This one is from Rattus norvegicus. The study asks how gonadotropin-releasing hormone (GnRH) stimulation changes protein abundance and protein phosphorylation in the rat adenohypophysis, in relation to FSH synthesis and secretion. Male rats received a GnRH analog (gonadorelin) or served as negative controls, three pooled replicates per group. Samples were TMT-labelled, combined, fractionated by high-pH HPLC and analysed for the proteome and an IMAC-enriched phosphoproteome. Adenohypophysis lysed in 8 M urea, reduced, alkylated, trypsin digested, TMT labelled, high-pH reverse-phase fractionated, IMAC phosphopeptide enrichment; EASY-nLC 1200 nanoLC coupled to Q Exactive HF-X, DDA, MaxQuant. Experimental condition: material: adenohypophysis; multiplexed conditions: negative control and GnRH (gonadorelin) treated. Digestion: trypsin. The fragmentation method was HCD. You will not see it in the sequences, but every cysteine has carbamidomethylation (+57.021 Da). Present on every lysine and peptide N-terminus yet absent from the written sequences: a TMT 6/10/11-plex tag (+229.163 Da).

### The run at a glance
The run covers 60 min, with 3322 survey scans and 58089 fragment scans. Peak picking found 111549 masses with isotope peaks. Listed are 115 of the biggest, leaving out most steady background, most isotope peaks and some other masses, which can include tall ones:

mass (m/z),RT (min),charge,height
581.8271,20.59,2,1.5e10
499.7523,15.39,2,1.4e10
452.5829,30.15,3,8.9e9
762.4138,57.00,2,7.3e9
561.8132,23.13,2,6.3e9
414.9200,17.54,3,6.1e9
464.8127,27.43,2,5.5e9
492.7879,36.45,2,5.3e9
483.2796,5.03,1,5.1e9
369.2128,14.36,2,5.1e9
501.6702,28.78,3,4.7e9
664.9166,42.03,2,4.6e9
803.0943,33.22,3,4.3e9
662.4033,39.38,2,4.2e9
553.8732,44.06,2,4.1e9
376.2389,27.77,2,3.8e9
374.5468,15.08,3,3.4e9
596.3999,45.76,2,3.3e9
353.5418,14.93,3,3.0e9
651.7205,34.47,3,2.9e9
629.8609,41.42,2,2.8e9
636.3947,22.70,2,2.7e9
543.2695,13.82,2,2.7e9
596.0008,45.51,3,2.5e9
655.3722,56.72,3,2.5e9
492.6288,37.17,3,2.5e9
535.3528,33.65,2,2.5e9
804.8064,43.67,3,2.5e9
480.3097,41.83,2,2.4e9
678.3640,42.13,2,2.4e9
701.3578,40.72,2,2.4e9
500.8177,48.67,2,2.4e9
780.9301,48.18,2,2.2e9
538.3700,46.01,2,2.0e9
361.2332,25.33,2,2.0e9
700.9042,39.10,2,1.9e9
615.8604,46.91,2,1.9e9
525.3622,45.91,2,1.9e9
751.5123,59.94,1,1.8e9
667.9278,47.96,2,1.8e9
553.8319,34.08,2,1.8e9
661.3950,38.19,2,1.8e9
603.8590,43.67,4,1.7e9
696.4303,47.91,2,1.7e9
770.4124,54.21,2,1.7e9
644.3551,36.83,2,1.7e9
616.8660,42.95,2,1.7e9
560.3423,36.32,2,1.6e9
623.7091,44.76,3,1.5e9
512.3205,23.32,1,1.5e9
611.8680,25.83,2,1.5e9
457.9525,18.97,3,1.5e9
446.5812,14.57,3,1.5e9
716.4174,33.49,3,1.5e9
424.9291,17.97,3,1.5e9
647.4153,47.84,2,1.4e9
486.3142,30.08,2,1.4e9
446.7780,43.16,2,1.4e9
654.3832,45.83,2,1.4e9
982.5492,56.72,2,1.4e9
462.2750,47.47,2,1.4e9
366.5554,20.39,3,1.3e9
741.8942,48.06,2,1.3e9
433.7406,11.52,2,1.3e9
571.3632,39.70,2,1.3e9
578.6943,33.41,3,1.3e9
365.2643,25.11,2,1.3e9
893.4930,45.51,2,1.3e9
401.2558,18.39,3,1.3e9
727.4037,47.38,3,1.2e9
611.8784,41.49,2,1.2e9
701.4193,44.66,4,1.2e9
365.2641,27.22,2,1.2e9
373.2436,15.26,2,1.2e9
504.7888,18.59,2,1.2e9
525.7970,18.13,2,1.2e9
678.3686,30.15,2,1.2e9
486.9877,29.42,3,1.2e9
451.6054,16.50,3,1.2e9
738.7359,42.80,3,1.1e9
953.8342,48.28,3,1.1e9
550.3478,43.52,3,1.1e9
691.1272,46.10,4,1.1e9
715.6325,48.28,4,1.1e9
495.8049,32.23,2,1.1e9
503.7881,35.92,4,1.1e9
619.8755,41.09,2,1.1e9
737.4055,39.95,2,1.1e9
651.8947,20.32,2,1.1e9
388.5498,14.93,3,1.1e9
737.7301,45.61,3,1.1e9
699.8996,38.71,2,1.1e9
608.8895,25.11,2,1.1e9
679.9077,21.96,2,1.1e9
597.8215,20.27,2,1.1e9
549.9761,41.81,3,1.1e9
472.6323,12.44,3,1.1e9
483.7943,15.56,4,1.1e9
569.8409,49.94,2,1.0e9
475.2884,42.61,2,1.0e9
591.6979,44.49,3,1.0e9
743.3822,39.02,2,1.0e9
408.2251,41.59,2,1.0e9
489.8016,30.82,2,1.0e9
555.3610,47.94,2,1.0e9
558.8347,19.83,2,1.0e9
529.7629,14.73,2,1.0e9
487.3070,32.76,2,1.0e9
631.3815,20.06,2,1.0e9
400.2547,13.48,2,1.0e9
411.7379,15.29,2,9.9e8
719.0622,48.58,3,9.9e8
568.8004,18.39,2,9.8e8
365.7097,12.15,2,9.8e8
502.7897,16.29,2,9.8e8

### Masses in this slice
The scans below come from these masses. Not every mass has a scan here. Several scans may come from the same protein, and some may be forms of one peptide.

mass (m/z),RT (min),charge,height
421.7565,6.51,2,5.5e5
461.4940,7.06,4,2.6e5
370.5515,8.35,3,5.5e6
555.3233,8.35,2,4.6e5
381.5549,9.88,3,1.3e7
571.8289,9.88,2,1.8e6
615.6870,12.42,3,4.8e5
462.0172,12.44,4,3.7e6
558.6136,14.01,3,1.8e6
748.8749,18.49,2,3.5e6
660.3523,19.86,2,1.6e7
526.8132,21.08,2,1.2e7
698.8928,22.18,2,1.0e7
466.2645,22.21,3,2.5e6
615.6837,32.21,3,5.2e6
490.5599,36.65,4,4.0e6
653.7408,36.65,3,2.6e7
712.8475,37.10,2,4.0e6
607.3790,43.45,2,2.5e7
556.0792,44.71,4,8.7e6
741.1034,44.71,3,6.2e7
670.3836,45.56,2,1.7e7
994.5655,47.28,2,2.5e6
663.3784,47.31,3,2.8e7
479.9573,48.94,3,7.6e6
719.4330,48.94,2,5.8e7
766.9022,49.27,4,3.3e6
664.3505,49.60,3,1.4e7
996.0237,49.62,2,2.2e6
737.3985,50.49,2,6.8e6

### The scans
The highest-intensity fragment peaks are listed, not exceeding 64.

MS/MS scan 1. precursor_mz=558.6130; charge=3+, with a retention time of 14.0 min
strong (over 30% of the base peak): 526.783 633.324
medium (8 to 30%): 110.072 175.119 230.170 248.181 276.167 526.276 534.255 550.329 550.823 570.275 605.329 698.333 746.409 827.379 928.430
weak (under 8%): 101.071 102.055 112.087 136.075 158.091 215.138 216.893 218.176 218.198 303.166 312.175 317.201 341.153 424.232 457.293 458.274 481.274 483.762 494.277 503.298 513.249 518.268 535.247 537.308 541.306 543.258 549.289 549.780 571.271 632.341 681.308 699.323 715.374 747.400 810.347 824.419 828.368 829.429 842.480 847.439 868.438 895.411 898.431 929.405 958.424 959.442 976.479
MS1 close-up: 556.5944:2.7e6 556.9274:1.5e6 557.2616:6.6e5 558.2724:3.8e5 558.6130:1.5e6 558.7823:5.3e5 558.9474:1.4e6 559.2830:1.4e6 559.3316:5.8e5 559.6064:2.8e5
Putative IDs:
1. SCGVLTEQGSNHR (very high)
Protein: A-kinase anchor protein SPHKAP (Sphkap, P0C6C0)
What each peak is: 633.324 is b4 | 534.255 is b3 | 570.275 is y5 | 175.119 is y1 | 698.333 is y6 | 746.409 is b5 | 928.430 is y8 | 110.072 is imm(H) | 605.329 is a4 | 230.170 is tag ion | 827.379 is y7 | 681.308 is y6-NH3 | 513.249 is y4 | 102.055 is imm(E) | 158.091 is y1-NH3 | 829.429 is b6-H2O | 101.071 is imm(Q) | 341.153 is y6-NH3(2+) | 847.439 is b6 | 976.479 is b7 | 317.201 is b1 | 112.087 is imm(R-NH3) | 810.347 is y7-NH3 | 312.175 is y2

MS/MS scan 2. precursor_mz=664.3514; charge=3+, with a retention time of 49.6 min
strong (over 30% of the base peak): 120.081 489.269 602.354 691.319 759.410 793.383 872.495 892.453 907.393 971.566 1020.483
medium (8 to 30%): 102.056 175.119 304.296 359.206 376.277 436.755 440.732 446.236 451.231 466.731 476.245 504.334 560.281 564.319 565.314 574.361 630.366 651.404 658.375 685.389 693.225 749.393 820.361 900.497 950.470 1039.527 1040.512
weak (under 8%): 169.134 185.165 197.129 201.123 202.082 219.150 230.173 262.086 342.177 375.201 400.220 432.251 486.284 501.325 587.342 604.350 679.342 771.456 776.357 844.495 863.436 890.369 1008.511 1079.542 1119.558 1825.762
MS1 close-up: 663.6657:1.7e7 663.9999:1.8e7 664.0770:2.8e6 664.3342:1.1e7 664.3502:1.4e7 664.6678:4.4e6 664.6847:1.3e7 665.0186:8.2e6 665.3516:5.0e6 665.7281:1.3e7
Putative IDs:
1. TGLEELVLSEMNSPSR (very high)
Protein: GRIP1-associated protein 1 (Gripap1, Q9JHZ4)
What each peak is: 759.410 is b5 | 872.495 is b6 | 907.393 is y8 | 1020.483 is y9 | 971.566 is b7 | 691.319 is y6 | 175.119 is y1 | 560.281 is y5 | 820.361 is y7 | 630.366 is b4 | 359.206 is y3 | 102.056 is imm(E) | 446.236 is y4 | 230.173 is tag ion | 501.325 is b3 | 1119.558 is y10 | 844.495 is a6 | 890.369 is y8-NH3 | 201.123 is LS internal | 342.177 is y3-NH3 | 202.082 is NS internal

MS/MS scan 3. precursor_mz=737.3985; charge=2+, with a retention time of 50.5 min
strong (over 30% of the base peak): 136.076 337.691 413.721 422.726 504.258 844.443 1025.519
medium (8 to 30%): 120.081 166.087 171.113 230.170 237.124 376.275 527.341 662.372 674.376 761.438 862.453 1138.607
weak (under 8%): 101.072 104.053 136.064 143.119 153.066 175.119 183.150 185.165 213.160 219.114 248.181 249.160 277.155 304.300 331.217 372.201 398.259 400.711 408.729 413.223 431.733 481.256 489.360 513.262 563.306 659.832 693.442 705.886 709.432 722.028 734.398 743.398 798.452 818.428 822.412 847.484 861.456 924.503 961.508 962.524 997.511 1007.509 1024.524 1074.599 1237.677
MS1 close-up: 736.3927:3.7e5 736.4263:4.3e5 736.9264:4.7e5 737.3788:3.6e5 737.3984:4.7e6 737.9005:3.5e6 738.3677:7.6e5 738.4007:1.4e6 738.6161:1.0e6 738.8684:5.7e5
Putative IDs:
1. TPVM(+15.99)STYLVAF (very high)
Protein: Aminopeptidase (Npepps, F1M9V7)
What each peak is: 136.076 is imm(Y) | 1025.519 is b7 | 844.443 is b6-H2O | 862.453 is b6 | 1138.607 is b8 | 120.081 is imm(F) | 237.124 is y2 | 166.087 is y1 | 674.376 is b4 | 527.341 is b3 | 230.170 is tag ion | 171.113 is VA internal | 331.217 is b1 | 213.160 is LV internal | 277.155 is YL internal | 1074.599 is b8-CH4SO | 185.165 is LV-CO internal | 743.398 is b5-H2O | 1007.509 is b7-H2O | 143.119 is VA-CO internal | 249.160 is YL-CO internal | 104.053 is imm(M) | 219.114 is y2-H2O | 1237.677 is b9

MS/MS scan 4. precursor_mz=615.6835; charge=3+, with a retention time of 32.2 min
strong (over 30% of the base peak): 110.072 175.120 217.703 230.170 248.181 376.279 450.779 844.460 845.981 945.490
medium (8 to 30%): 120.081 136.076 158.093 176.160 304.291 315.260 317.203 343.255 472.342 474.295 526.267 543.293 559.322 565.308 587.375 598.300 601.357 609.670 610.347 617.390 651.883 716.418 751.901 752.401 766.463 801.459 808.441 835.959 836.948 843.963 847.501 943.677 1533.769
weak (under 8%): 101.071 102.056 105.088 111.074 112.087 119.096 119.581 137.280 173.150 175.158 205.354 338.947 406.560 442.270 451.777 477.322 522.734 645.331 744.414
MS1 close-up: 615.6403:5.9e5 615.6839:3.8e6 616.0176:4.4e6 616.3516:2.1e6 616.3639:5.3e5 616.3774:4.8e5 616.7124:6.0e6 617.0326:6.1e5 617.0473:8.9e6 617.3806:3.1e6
Putative IDs:
1. LMLENDKPAAER (very high)
Protein: U3 small nucleolar RNA-associated protein 18 homolog (Utp18, A0A8I5ZPJ9)
What each peak is: 230.170 is tag ion | 450.779 is y6(2+) | 175.120 is y1 | 945.490 is b6 | 651.883 is b7(2+) | 835.959 is b11(2+) | 543.293 is y5 | 343.255 is b1 | 474.295 is b2 | 752.401 is y11(2+) 13C | 158.093 is y1-NH3 | 716.418 is b4 | 587.375 is b3 | 315.260 is a1 | 565.308 is y8(2+) | 609.670 is p-H2O(3+) | 751.901 is y11(2+) | 526.267 is y5-NH3 | 102.056 is imm(E) | 442.270 is y6-NH3(2+) | 112.087 is imm(R-NH3)

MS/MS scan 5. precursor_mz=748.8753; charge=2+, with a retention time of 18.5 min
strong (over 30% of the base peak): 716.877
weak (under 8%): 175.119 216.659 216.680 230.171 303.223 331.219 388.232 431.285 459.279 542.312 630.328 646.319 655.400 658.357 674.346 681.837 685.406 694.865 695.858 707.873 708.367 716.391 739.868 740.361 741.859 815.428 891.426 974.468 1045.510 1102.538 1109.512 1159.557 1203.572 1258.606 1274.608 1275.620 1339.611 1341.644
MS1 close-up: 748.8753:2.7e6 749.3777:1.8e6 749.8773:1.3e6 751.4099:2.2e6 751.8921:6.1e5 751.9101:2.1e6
Putative IDs:
1. TQM(+15.99)LCTENVR (high)
Protein: A-kinase anchor protein SPHKAP (Sphkap, P0C6C0)
What each peak is: 716.877 is p-CH4SO(2+) | 175.119 is y1 | 230.171 is tag ion | 331.219 is b1 | 388.232 is y3 | 739.868 is p-H2O(2+) | 740.361 is p-NH3(2+) | 459.279 is b2 | 1102.538 is y9-CH4SO | 1159.557 is b8-CH4SO | 1109.512 is b7 | 431.285 is a2 | 815.428 is b5-CH4SO | 655.400 is b4-CH4SO | 303.223 is a1 | 542.312 is b3-CH4SO

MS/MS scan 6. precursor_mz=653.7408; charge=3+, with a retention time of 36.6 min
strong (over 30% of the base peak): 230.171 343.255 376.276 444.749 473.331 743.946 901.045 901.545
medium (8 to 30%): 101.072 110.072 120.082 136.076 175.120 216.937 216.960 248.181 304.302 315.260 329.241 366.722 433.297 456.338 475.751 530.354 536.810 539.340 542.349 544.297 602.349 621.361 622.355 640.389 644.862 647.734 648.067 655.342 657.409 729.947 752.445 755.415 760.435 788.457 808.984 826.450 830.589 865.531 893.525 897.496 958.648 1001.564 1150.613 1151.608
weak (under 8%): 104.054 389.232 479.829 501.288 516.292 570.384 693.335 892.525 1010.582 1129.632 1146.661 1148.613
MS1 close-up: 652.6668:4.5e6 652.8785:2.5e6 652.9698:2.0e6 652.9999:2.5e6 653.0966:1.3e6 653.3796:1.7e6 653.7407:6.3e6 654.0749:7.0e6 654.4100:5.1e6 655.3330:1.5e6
Putative IDs:
1. LINSMNVQKPK (very high)
Protein: A-kinase anchor protein SPHKAP (Sphkap, P0C6C0)
What each peak is: 230.171 is tag ion | 473.331 is y2 | 376.276 is y1 | 743.946 is b9(2+) | 343.255 is b1 | 648.067 is p-NH3(3+) | 752.445 is y9(2+) | 808.984 is y10(2+) | 456.338 is b2 | 315.260 is a1 | 640.389 is b4-NH3 | 101.072 is imm(Q) | 657.409 is b4 | 1001.564 is b7 | 788.457 is b5 | 647.734 is p-H2O(3+) | 958.648 is y4 | 830.589 is y3 | 479.829 is y4(2+) | 570.384 is b3 | 104.054 is imm(M) | 1129.632 is b8

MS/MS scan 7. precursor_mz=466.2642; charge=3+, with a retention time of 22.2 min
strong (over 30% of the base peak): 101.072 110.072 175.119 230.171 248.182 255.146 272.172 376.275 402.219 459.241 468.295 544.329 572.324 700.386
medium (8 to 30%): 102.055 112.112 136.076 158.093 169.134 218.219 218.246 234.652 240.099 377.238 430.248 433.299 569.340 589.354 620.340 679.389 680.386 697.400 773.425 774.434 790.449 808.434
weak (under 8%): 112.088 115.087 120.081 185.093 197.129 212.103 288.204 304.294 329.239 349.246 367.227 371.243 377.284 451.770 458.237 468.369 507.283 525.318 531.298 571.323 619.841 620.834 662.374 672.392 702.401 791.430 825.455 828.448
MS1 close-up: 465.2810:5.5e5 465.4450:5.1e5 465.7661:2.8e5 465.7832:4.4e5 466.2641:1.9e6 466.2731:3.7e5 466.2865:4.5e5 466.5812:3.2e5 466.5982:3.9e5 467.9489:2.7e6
Putative IDs:
1. GN(+0.98)GIQQTPVPR (very high)
Protein: A-kinase anchor protein SPHKAP (Sphkap, P0C6C0)
What each peak is: 459.241 is b3 | 468.295 is y4 | 572.324 is b4 | 230.171 is tag ion | 101.072 is imm(Q) | 272.172 is y2 | 175.119 is y1 | 544.329 is a4 | 402.219 is b2 | 700.386 is b5 | 255.146 is y2-NH3 | 697.400 is y6 | 569.340 is y5 | 169.134 is PV-CO internal | 234.652 is y4(2+) | 808.434 is y7-NH3 | 158.093 is y1-NH3 | 679.389 is y6-H2O | 828.448 is b6 | 197.129 is PV internal | 112.088 is imm(R-NH3) | 672.392 is a5 | 825.455 is y7 | 371.243 is y3

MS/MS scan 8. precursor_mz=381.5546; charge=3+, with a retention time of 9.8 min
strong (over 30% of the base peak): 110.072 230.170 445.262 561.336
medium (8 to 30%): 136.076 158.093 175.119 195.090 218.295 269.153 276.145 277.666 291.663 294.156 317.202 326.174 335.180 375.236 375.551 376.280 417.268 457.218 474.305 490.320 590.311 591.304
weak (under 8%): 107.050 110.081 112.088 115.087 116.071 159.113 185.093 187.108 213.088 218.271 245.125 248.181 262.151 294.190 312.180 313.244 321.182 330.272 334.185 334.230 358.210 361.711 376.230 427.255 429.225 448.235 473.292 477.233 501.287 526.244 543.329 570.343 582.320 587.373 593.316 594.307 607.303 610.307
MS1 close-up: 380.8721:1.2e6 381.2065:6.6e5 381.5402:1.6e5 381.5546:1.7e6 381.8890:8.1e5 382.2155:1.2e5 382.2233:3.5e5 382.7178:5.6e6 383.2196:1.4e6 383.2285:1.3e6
Putative IDs:
1. SQHSVLSR (very high)
Protein: Syntaxin-3 (Stx3, Q08849)
What each peak is: 110.072 is imm(H) | 445.262 is b2 | 230.170 is tag ion | 561.336 is y5 | 175.119 is y1 | 474.305 is y4 | 375.236 is y3 | 375.551 is p-H2O(3+) | 291.663 is b3(2+) | 417.268 is a2 | 317.202 is b1 | 335.180 is b4(2+) | 326.174 is b4-H2O(2+) | 158.093 is y1-NH3 | 245.125 is y2-NH3 | 112.088 is imm(R-NH3) | 262.151 is y2 | 427.255 is b2-H2O | 159.113 is SV-CO internal | 358.210 is y3-NH3 | 187.108 is SV internal | 582.320 is b3 | 543.329 is y5-H2O

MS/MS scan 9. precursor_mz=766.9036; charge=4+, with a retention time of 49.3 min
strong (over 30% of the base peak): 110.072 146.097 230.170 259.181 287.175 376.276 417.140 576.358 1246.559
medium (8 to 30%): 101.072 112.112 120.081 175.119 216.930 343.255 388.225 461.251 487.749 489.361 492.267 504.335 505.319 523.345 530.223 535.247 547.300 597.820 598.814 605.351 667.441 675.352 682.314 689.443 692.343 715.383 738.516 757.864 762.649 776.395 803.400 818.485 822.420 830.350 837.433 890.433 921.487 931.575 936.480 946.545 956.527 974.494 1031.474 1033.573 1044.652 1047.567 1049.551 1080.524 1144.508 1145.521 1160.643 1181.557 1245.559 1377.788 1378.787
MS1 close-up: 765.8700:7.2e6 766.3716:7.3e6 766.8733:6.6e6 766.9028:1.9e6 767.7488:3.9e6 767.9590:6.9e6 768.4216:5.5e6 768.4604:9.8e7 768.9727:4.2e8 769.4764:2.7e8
Putative IDs:
1. ELENLQHTVEELQAQVHSMDGAK (high)
Protein: GRIP1-associated protein 1 (Gripap1, Q9JHZ4)
What each peak is: 376.276 is y1 | 110.072 is imm(H) | 230.170 is tag ion | 762.649 is p-NH3(4+) | 837.433 is y6 | 956.527 is b6 | 504.335 is y3 | 597.820 is b8(2+) | 974.494 is y7 | 101.072 is imm(Q) | 715.383 is b4 | 547.300 is b7(2+) | 692.343 is y11-NH3(2+) | 487.749 is y7(2+) | 776.395 is b11(2+)
Likely co-fragmented peptide: STGEAFVQFASQEIAEK [z=3] - 505.319 is y2 | 576.358 is y3 | 675.352 is b5 | 689.443 is y4 | 818.485 is y5 | 822.420 is b6 | 921.487 is b7 | 946.545 is y6 | 1033.573 is y7 | 1049.551 is b8

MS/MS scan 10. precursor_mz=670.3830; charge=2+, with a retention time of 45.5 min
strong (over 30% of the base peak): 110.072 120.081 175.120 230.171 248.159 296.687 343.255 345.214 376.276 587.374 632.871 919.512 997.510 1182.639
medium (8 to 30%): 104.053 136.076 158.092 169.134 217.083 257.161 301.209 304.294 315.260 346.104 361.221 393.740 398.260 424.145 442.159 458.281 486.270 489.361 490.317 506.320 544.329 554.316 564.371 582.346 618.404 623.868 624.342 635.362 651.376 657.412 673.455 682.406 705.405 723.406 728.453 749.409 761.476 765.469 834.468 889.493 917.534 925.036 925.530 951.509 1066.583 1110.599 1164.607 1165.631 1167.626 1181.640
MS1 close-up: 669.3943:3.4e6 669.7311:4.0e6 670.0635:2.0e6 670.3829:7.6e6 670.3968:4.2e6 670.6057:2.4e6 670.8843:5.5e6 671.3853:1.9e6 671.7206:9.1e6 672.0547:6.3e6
Putative IDs:
1. LYENLGFVR (very high)
Protein: N-alpha-acetyltransferase 30 (Naa30, D3ZWS6)
What each peak is: 230.171 is tag ion | 175.120 is y1 | 120.081 is imm(F) | 343.255 is b1 | 919.512 is b6 | 997.510 is y8 | 749.409 is b4 | 136.076 is imm(Y) | 315.260 is a1 | 705.405 is y6 | 1066.583 is b7 | 635.362 is b3 | 257.161 is y2-NH3 | 158.092 is y1-NH3 | 506.320 is b2

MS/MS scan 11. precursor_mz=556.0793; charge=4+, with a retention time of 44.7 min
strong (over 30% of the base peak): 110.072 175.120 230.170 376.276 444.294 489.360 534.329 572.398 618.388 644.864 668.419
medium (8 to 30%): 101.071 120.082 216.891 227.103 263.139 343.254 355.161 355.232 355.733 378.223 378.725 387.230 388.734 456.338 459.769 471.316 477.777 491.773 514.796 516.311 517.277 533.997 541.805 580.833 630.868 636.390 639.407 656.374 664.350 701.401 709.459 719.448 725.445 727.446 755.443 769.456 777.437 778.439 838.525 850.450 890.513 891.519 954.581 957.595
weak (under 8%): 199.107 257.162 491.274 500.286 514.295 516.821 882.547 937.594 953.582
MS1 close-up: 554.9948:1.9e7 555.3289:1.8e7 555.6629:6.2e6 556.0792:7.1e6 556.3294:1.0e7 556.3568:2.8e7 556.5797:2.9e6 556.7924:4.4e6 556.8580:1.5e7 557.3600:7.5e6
Putative IDs:
1. TKDDLEQLTTEIK (very high)
Protein: Syntaxin-3 (Stx3, Q08849)
What each peak is: 376.276 is y1 | 489.360 is y2 | 644.864 is b7(2+) | 230.170 is tag ion | 580.833 is b6(2+) | 516.311 is b5(2+) | 101.071 is imm(Q) | 719.448 is y4 | 459.769 is b4(2+) | 701.401 is b8(2+)

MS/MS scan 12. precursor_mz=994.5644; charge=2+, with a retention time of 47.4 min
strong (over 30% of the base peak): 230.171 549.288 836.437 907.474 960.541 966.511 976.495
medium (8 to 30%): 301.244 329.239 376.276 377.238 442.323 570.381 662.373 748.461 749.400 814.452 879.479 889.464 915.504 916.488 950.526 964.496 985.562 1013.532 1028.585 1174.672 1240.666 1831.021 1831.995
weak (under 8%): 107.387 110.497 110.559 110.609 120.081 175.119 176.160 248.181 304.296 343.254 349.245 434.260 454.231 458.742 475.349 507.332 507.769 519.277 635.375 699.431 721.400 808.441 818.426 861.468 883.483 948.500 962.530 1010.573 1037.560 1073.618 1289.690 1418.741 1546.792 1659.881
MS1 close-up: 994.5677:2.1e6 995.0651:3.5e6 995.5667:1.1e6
Putative IDs:
1. VLQEDTLPDLQMK (very high)
Protein: Basigin (Bsg, P26453)
What each peak is: 230.171 is tag ion | 960.541 is y6 | 329.239 is b1 | 376.276 is y1 | 748.461 is y4 | 814.452 is b5 | 442.323 is b2 | 1028.585 is b7 | 570.381 is b3 | 915.504 is b6 | 301.244 is a1 | 985.562 is p-H2O(2+) | 1240.666 is b9 | 1174.672 is y8 | 635.375 is y3 | 699.431 is b4 | 1659.881 is y12 | 1418.741 is y10 | 1546.792 is y11 | 1073.618 is y7 | 1010.573 is b7-H2O | 1289.690 is y9 | 454.231 is PDLQ internal

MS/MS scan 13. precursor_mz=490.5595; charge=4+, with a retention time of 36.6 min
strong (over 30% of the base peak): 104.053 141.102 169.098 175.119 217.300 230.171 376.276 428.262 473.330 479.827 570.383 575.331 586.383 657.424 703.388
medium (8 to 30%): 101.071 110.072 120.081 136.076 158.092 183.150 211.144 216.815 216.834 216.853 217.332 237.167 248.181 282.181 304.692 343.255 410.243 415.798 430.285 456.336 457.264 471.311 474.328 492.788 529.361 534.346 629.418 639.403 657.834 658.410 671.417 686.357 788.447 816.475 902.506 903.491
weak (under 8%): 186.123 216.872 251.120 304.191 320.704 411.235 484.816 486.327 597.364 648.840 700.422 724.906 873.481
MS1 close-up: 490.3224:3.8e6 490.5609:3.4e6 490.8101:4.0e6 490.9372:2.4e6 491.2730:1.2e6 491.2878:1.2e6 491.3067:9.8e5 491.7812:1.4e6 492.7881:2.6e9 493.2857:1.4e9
Same neutral mass as scan 6, in a different charge state and at about the same time. Shared peaks include that scan's b1, b2, b3, y1, y2 and y4(2+).
Putative IDs:
1. LINSMNVQKPK (very high)
Protein: A-kinase anchor protein SPHKAP (Sphkap, P0C6C0)
What each peak is: 376.276 is y1 | 230.171 is tag ion | 473.330 is y2 | 586.383 is y6(2+) | 104.053 is imm(M) | 479.827 is y4(2+) | 570.383 is b3 | 529.361 is y5(2+) | 343.255 is b1 | 456.336 is b2 | 639.403 is b4-H2O | 415.798 is y3(2+) | 902.506 is b6 | 237.167 is y2(2+) | 471.311 is y4-NH3(2+) | 101.071 is imm(Q) | 486.327 is QK internal

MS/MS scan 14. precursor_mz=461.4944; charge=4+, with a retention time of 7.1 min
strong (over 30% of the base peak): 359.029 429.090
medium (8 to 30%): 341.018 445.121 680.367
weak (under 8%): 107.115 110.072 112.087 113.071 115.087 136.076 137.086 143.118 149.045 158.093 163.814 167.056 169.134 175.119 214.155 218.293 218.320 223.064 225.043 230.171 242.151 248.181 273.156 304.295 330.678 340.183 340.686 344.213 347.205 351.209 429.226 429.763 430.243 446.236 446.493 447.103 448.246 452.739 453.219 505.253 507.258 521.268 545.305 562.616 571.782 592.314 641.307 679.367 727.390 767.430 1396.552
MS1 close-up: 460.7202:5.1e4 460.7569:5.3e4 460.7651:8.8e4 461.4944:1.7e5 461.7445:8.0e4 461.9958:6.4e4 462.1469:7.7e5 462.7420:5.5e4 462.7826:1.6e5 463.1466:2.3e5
Putative IDs:
1. NCRPANAERPTTAR (high)
Protein: U3 small nucleolar RNA-associated protein 18 homolog (Utp18, A0A8I5ZPJ9)
What each peak is: 175.119 is y1 | 545.305 is y5 | 592.314 is y11(2+) | 230.171 is tag ion | 330.678 is b3(2+) | 112.087 is imm(R-NH3) | 158.093 is y1-NH3 | 571.782 is b8(2+) | 430.243 is y4-H2O | 347.205 is y3 | 507.258 is b7(2+) | 344.213 is b1 | 448.246 is y4 | 273.156 is y5(2+) | 351.209 is y6(2+)

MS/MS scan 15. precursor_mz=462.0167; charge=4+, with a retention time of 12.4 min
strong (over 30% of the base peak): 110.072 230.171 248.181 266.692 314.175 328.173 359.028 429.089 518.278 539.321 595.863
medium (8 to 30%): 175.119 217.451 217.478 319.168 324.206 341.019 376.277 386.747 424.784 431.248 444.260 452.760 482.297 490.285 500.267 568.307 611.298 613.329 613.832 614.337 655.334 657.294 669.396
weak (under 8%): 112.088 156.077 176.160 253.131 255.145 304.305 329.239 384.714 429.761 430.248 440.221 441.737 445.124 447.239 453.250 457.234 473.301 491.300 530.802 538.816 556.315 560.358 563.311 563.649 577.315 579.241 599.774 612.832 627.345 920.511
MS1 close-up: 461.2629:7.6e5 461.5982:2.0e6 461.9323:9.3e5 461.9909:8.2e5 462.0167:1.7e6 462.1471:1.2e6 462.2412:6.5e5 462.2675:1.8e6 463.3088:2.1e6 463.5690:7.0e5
Putative IDs:
1. GSGSHLNDKDK (very high)
Protein: Basigin (Bsg, P26453)
What each peak is: 110.072 is imm(H) | 539.321 is y5(2+) | 518.278 is b4 | 230.171 is tag ion | 595.863 is y6(2+) | 328.173 is b5(2+) | 424.784 is y3(2+) | 655.334 is b5 | 376.277 is y1 | 490.285 is a4 | 482.297 is y4(2+) | 500.267 is b4-H2O | 431.248 is b3 | 319.168 is b5-H2O(2+) | 473.301 is y2-H2O | 491.300 is y2 | 384.714 is b6(2+) | 441.737 is b7(2+) | 627.345 is a5 | 530.802 is y5-NH3(2+)

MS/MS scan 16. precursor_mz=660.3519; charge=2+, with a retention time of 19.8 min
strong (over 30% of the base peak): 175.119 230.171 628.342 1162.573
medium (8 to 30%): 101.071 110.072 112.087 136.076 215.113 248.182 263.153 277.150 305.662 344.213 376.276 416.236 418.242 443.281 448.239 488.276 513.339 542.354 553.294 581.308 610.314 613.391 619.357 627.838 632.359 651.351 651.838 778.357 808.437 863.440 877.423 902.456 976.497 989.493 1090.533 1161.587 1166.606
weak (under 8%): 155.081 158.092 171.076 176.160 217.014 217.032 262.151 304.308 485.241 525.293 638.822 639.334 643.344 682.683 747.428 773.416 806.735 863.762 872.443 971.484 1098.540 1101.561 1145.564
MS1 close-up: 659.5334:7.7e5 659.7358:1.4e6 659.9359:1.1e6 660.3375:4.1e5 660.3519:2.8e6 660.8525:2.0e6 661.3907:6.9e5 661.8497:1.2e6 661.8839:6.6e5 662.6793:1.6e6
Putative IDs:
1. NVVACESVGR (very high)
Protein: Mitochondrial ribosomal protein L18 (Mrpl18, A0A8I6AV53)
What each peak is: 230.171 is tag ion | 175.119 is y1 | 651.838 is p-NH3(2+) | 344.213 is b1 | 877.423 is y8 | 651.351 is p-H2O(2+) | 443.281 is b2 | 418.242 is y4 | 778.357 is y7 | 542.354 is b3 | 613.391 is b4 | 902.456 is b6 | 976.497 is y9 | 989.493 is b7 | 112.087 is imm(R-NH3) | 215.113 is y2-NH3 | 1145.564 is b9 | 773.416 is b5 | 158.092 is y1-NH3 | 971.484 is b7-H2O

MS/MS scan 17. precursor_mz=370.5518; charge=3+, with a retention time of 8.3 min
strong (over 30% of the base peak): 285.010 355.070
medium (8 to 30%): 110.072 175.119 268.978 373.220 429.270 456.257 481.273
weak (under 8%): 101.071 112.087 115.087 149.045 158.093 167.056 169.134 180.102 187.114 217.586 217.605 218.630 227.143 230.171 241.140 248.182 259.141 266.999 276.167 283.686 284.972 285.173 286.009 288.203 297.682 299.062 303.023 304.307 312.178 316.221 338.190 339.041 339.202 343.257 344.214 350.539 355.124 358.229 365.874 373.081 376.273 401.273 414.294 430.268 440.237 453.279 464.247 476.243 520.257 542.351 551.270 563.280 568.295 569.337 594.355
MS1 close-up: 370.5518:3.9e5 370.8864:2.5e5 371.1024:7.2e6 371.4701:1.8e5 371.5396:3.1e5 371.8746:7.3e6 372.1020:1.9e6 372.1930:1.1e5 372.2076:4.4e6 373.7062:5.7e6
Putative IDs:
1. GAALQQHR (high)
Protein: Zinc finger protein 346 (Zfp346, A0A0G2K7Z1)
What each peak is: 110.072 is imm(H) | 429.270 is b3 | 175.119 is y1 | 358.229 is b2 | 230.171 is tag ion | 440.237 is y3 | 101.071 is imm(Q) | 542.351 is b4 | 551.270 is y4-NH3 | 312.178 is y2 | 568.295 is y4 | 158.093 is y1-NH3 | 401.273 is a3 | 112.087 is imm(R-NH3)

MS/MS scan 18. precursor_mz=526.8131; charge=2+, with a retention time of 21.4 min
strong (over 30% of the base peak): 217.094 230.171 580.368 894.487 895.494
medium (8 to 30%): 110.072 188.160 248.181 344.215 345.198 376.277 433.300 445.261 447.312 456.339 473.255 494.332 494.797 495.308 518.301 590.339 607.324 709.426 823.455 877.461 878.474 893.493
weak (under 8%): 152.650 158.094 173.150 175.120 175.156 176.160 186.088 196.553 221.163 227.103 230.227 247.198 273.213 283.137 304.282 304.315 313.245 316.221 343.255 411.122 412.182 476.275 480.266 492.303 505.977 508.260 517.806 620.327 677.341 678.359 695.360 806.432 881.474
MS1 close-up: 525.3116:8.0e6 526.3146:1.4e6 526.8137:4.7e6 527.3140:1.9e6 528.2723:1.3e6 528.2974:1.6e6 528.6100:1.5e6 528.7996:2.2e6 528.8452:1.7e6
Putative IDs: unidentified

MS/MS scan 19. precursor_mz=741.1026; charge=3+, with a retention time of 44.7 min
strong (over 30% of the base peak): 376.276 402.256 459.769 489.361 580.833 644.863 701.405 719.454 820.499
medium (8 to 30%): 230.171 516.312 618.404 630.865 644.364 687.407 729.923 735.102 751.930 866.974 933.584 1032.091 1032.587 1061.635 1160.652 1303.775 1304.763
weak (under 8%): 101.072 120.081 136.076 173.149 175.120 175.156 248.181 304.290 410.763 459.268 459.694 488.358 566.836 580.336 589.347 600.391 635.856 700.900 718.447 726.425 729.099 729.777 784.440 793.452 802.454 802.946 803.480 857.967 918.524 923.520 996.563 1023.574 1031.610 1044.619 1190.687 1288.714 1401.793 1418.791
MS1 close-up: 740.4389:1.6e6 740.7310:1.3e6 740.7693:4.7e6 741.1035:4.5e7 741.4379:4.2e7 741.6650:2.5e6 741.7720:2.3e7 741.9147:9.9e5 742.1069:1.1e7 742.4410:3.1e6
Same neutral mass as scan 11, at another charge and at about the same time. Recurring here: that scan's b4(2+), b5(2+), b6(2+), b7(2+), b8(2+), y1, y2 and y4.
Putative IDs:
1. TKDDLEQLTTEIK (very high)
Protein: Syntaxin-3 (Stx3, Q08849)
What each peak is: 644.863 is b7(2+) | 459.769 is b4(2+) | 820.499 is y5 | 701.405 is b8(2+) | 376.276 is y1 | 719.454 is y4 | 489.361 is y2 | 580.833 is b6(2+) | 402.256 is b3(2+) | 230.171 is tag ion | 618.404 is y3 | 933.584 is y6 | 735.102 is p-H2O(3+) | 751.930 is b9(2+) | 866.974 is b11(2+) | 1303.775 is y9 | 1160.652 is b6 | 516.312 is b5(2+) | 1061.635 is y7 | 802.454 is b10(2+) | 793.452 is b10-H2O(2+) | 1288.714 is b7 | 857.967 is b11-H2O(2+) | 923.520 is b12(2+) | 1418.791 is y10 | 700.900 is y10-H2O(2+) | 803.480 is y5-NH3 | 918.524 is b4 | 101.072 is imm(Q) | 600.391 is y3-H2O | 1401.793 is b8 | 1044.619 is y7-NH3 | 1190.687 is y8 | 1031.610 is b5 | 635.856 is b7-H2O(2+)

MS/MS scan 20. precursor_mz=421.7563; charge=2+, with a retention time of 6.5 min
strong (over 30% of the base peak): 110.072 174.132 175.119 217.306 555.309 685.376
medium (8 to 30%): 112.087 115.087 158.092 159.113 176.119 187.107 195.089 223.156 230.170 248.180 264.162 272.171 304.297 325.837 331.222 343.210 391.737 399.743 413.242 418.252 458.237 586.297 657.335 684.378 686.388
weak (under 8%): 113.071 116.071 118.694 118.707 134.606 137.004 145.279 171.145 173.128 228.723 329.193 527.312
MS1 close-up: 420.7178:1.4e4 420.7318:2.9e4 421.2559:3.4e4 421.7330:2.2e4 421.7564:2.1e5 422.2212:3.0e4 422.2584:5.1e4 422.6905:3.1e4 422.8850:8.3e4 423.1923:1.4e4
Putative IDs: no confident match

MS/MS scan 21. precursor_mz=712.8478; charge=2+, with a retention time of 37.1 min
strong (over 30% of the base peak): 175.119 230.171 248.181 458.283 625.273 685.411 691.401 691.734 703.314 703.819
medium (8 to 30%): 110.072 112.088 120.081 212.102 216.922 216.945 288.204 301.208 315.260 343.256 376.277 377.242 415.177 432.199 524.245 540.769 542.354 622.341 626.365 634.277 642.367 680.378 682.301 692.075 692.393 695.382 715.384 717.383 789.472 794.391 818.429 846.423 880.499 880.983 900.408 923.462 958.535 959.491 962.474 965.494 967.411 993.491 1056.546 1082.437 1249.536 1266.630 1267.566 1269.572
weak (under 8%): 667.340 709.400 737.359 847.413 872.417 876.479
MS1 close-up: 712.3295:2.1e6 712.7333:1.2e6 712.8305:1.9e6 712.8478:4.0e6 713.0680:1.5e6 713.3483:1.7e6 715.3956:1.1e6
Putative IDs:
1. IDEQMFPCR (very high)
Protein: Muskelin (Mkln1, Q99PV3)
What each peak is: 175.119 is y1 | 230.171 is tag ion | 458.283 is b2 | 415.177 is y3-NH3 | 846.423 is b5 | 993.491 is b6 | 967.411 is y7 | 343.256 is b1 | 120.081 is imm(F) | 715.384 is b4 | 1082.437 is y8 | 315.260 is a1 | 818.429 is a5 | 112.088 is imm(R-NH3) | 965.494 is a6 | 432.199 is y3

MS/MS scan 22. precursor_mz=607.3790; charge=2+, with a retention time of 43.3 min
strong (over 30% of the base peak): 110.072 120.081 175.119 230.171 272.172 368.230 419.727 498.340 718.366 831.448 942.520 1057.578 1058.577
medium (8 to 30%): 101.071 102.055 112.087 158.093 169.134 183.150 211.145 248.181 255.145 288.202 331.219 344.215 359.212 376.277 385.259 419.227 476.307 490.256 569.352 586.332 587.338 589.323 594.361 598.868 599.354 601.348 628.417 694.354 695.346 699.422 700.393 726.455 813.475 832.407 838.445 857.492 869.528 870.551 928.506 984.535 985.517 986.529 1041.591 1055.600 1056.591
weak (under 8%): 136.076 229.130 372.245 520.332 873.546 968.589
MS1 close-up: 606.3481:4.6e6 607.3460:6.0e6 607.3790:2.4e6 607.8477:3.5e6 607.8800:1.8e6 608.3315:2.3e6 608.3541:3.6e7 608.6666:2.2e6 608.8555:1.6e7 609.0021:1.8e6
Putative IDs:
1. NLELLGVAR (high)
Protein: Mitochondrial ribosomal protein L18 (Mrpl18, A0A8I6AV53)
What each peak is: 175.119 is y1 | 230.171 is tag ion | 869.528 is b6 | 586.332 is b3 | 158.093 is y1-NH3 | 699.422 is b4 | 112.087 is imm(R-NH3) | 870.551 is y8 | 102.055 is imm(E) | 344.215 is b1 | 628.417 is y6 | 598.868 is p-NH3(2+) | 229.130 is y2-NH3 | 968.589 is b7

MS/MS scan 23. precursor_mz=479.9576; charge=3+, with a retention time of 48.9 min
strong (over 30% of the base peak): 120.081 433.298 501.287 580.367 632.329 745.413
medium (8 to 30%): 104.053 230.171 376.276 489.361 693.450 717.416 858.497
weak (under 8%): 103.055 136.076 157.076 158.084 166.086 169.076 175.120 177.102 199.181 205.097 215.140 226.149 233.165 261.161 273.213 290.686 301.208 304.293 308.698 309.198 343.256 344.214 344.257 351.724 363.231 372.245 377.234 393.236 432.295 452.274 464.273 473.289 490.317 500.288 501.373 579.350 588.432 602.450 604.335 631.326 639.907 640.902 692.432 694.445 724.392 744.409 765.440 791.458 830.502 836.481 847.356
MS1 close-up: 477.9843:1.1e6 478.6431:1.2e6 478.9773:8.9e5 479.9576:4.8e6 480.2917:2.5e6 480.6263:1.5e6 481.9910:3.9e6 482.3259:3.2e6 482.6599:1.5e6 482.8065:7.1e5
Putative IDs:
1. AAEMLLFGK (very high)
Protein: Enoyl-CoA delta isomerase 2 (Eci2, Q5XIC0)
What each peak is: 433.298 is y2 | 632.329 is b4 | 120.081 is imm(F) | 580.367 is y3 | 745.413 is b5 | 501.287 is b3 | 376.276 is y1 | 230.171 is tag ion | 693.450 is y4 | 858.497 is b6 | 104.053 is imm(M) | 717.416 is a5 | 233.165 is LF-CO internal | 604.335 is a4 | 290.686 is y3(2+) | 372.245 is b2 | 301.208 is b1 | 473.289 is a3 | 205.097 is FG internal | 177.102 is FG-CO internal | 261.161 is LF internal | 830.502 is a6 | 273.213 is a1

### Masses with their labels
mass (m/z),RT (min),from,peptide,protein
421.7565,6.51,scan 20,unknown,-
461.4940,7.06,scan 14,NCRPANAERPTTAR,Utp18
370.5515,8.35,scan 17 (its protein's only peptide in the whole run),GAALQQHR,Zfp346 (rests on one peptide)
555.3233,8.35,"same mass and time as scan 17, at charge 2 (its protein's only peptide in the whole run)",GAALQQHR,Zfp346 (rests on one peptide)
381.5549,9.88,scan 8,SQHSVLSR,Stx3
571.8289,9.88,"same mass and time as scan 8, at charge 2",SQHSVLSR,Stx3
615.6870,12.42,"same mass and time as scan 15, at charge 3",GSGSHLNDKDK,Bsg
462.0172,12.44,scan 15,GSGSHLNDKDK,Bsg
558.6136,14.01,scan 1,SCGVLTEQGSNHR,Sphkap
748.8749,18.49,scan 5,TQM(+15.99)LCTENVR,Sphkap
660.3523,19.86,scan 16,NVVACESVGR,Mrpl18
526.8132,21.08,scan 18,unknown,-
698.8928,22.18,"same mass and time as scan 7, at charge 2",GN(+0.98)GIQQTPVPR,Sphkap
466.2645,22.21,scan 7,GN(+0.98)GIQQTPVPR,Sphkap
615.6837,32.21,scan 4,LMLENDKPAAER,Utp18
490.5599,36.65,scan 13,LINSMNVQKPK,Sphkap
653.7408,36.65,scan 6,LINSMNVQKPK,Sphkap
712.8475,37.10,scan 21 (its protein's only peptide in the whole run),IDEQMFPCR,Mkln1 (rests on one peptide)
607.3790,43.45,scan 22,NLELLGVAR,Mrpl18
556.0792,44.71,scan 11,TKDDLEQLTTEIK,Stx3
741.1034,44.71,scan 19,TKDDLEQLTTEIK,Stx3
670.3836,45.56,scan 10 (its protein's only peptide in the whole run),LYENLGFVR,Naa30 (rests on one peptide)
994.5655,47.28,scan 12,VLQEDTLPDLQMK,Bsg
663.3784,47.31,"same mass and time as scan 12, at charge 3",VLQEDTLPDLQMK,Bsg
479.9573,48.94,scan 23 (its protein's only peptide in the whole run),AAEMLLFGK,Eci2 (rests on one peptide)
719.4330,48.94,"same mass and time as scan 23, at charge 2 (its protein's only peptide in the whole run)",AAEMLLFGK,Eci2 (rests on one peptide)
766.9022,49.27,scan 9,ELENLQHTVEELQAQVHSMDGAK,Gripap1
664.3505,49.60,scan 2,TGLEELVLSEMNSPSR,Gripap1
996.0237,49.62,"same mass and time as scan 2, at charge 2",TGLEELVLSEMNSPSR,Gripap1
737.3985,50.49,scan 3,TPVM(+15.99)STYLVAF,Npepps

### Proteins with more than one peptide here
- Scans 1, 5, 6, 7 and 13: 4 peptides of A-kinase anchor protein SPHKAP (Sphkap, P0C6C0). These scans cover residues 112-122, 349-361, 526-536 and 650-659 of its 1683 residues.
- Scans 2 and 9: 2 peptides of GRIP1-associated protein 1 (Gripap1, Q9JHZ4). These scans cover residues 496-518 and 639-654 of its 837 residues.
- Scans 4 and 14: 2 peptides of U3 small nucleolar RNA-associated protein 18 homolog (Utp18, A0A8I5ZPJ9). These scans cover residues 161-172 and 323-336 of its 639 residues.
- Scans 8, 11 and 19: 2 peptides of Syntaxin-3 (Stx3, Q08849). These scans cover residues 73-85 and 118-125 of its 289 residues.
- Scans 12 and 15: 2 peptides of Basigin (Bsg, P26453). These scans cover residues 177-189 and 370-380 of its 388 residues.
- Scans 16 and 22: 2 peptides of Mitochondrial ribosomal protein L18 (Mrpl18, A0A8I6AV53). These scans cover residues 104-112 and 170-179 of its 229 residues.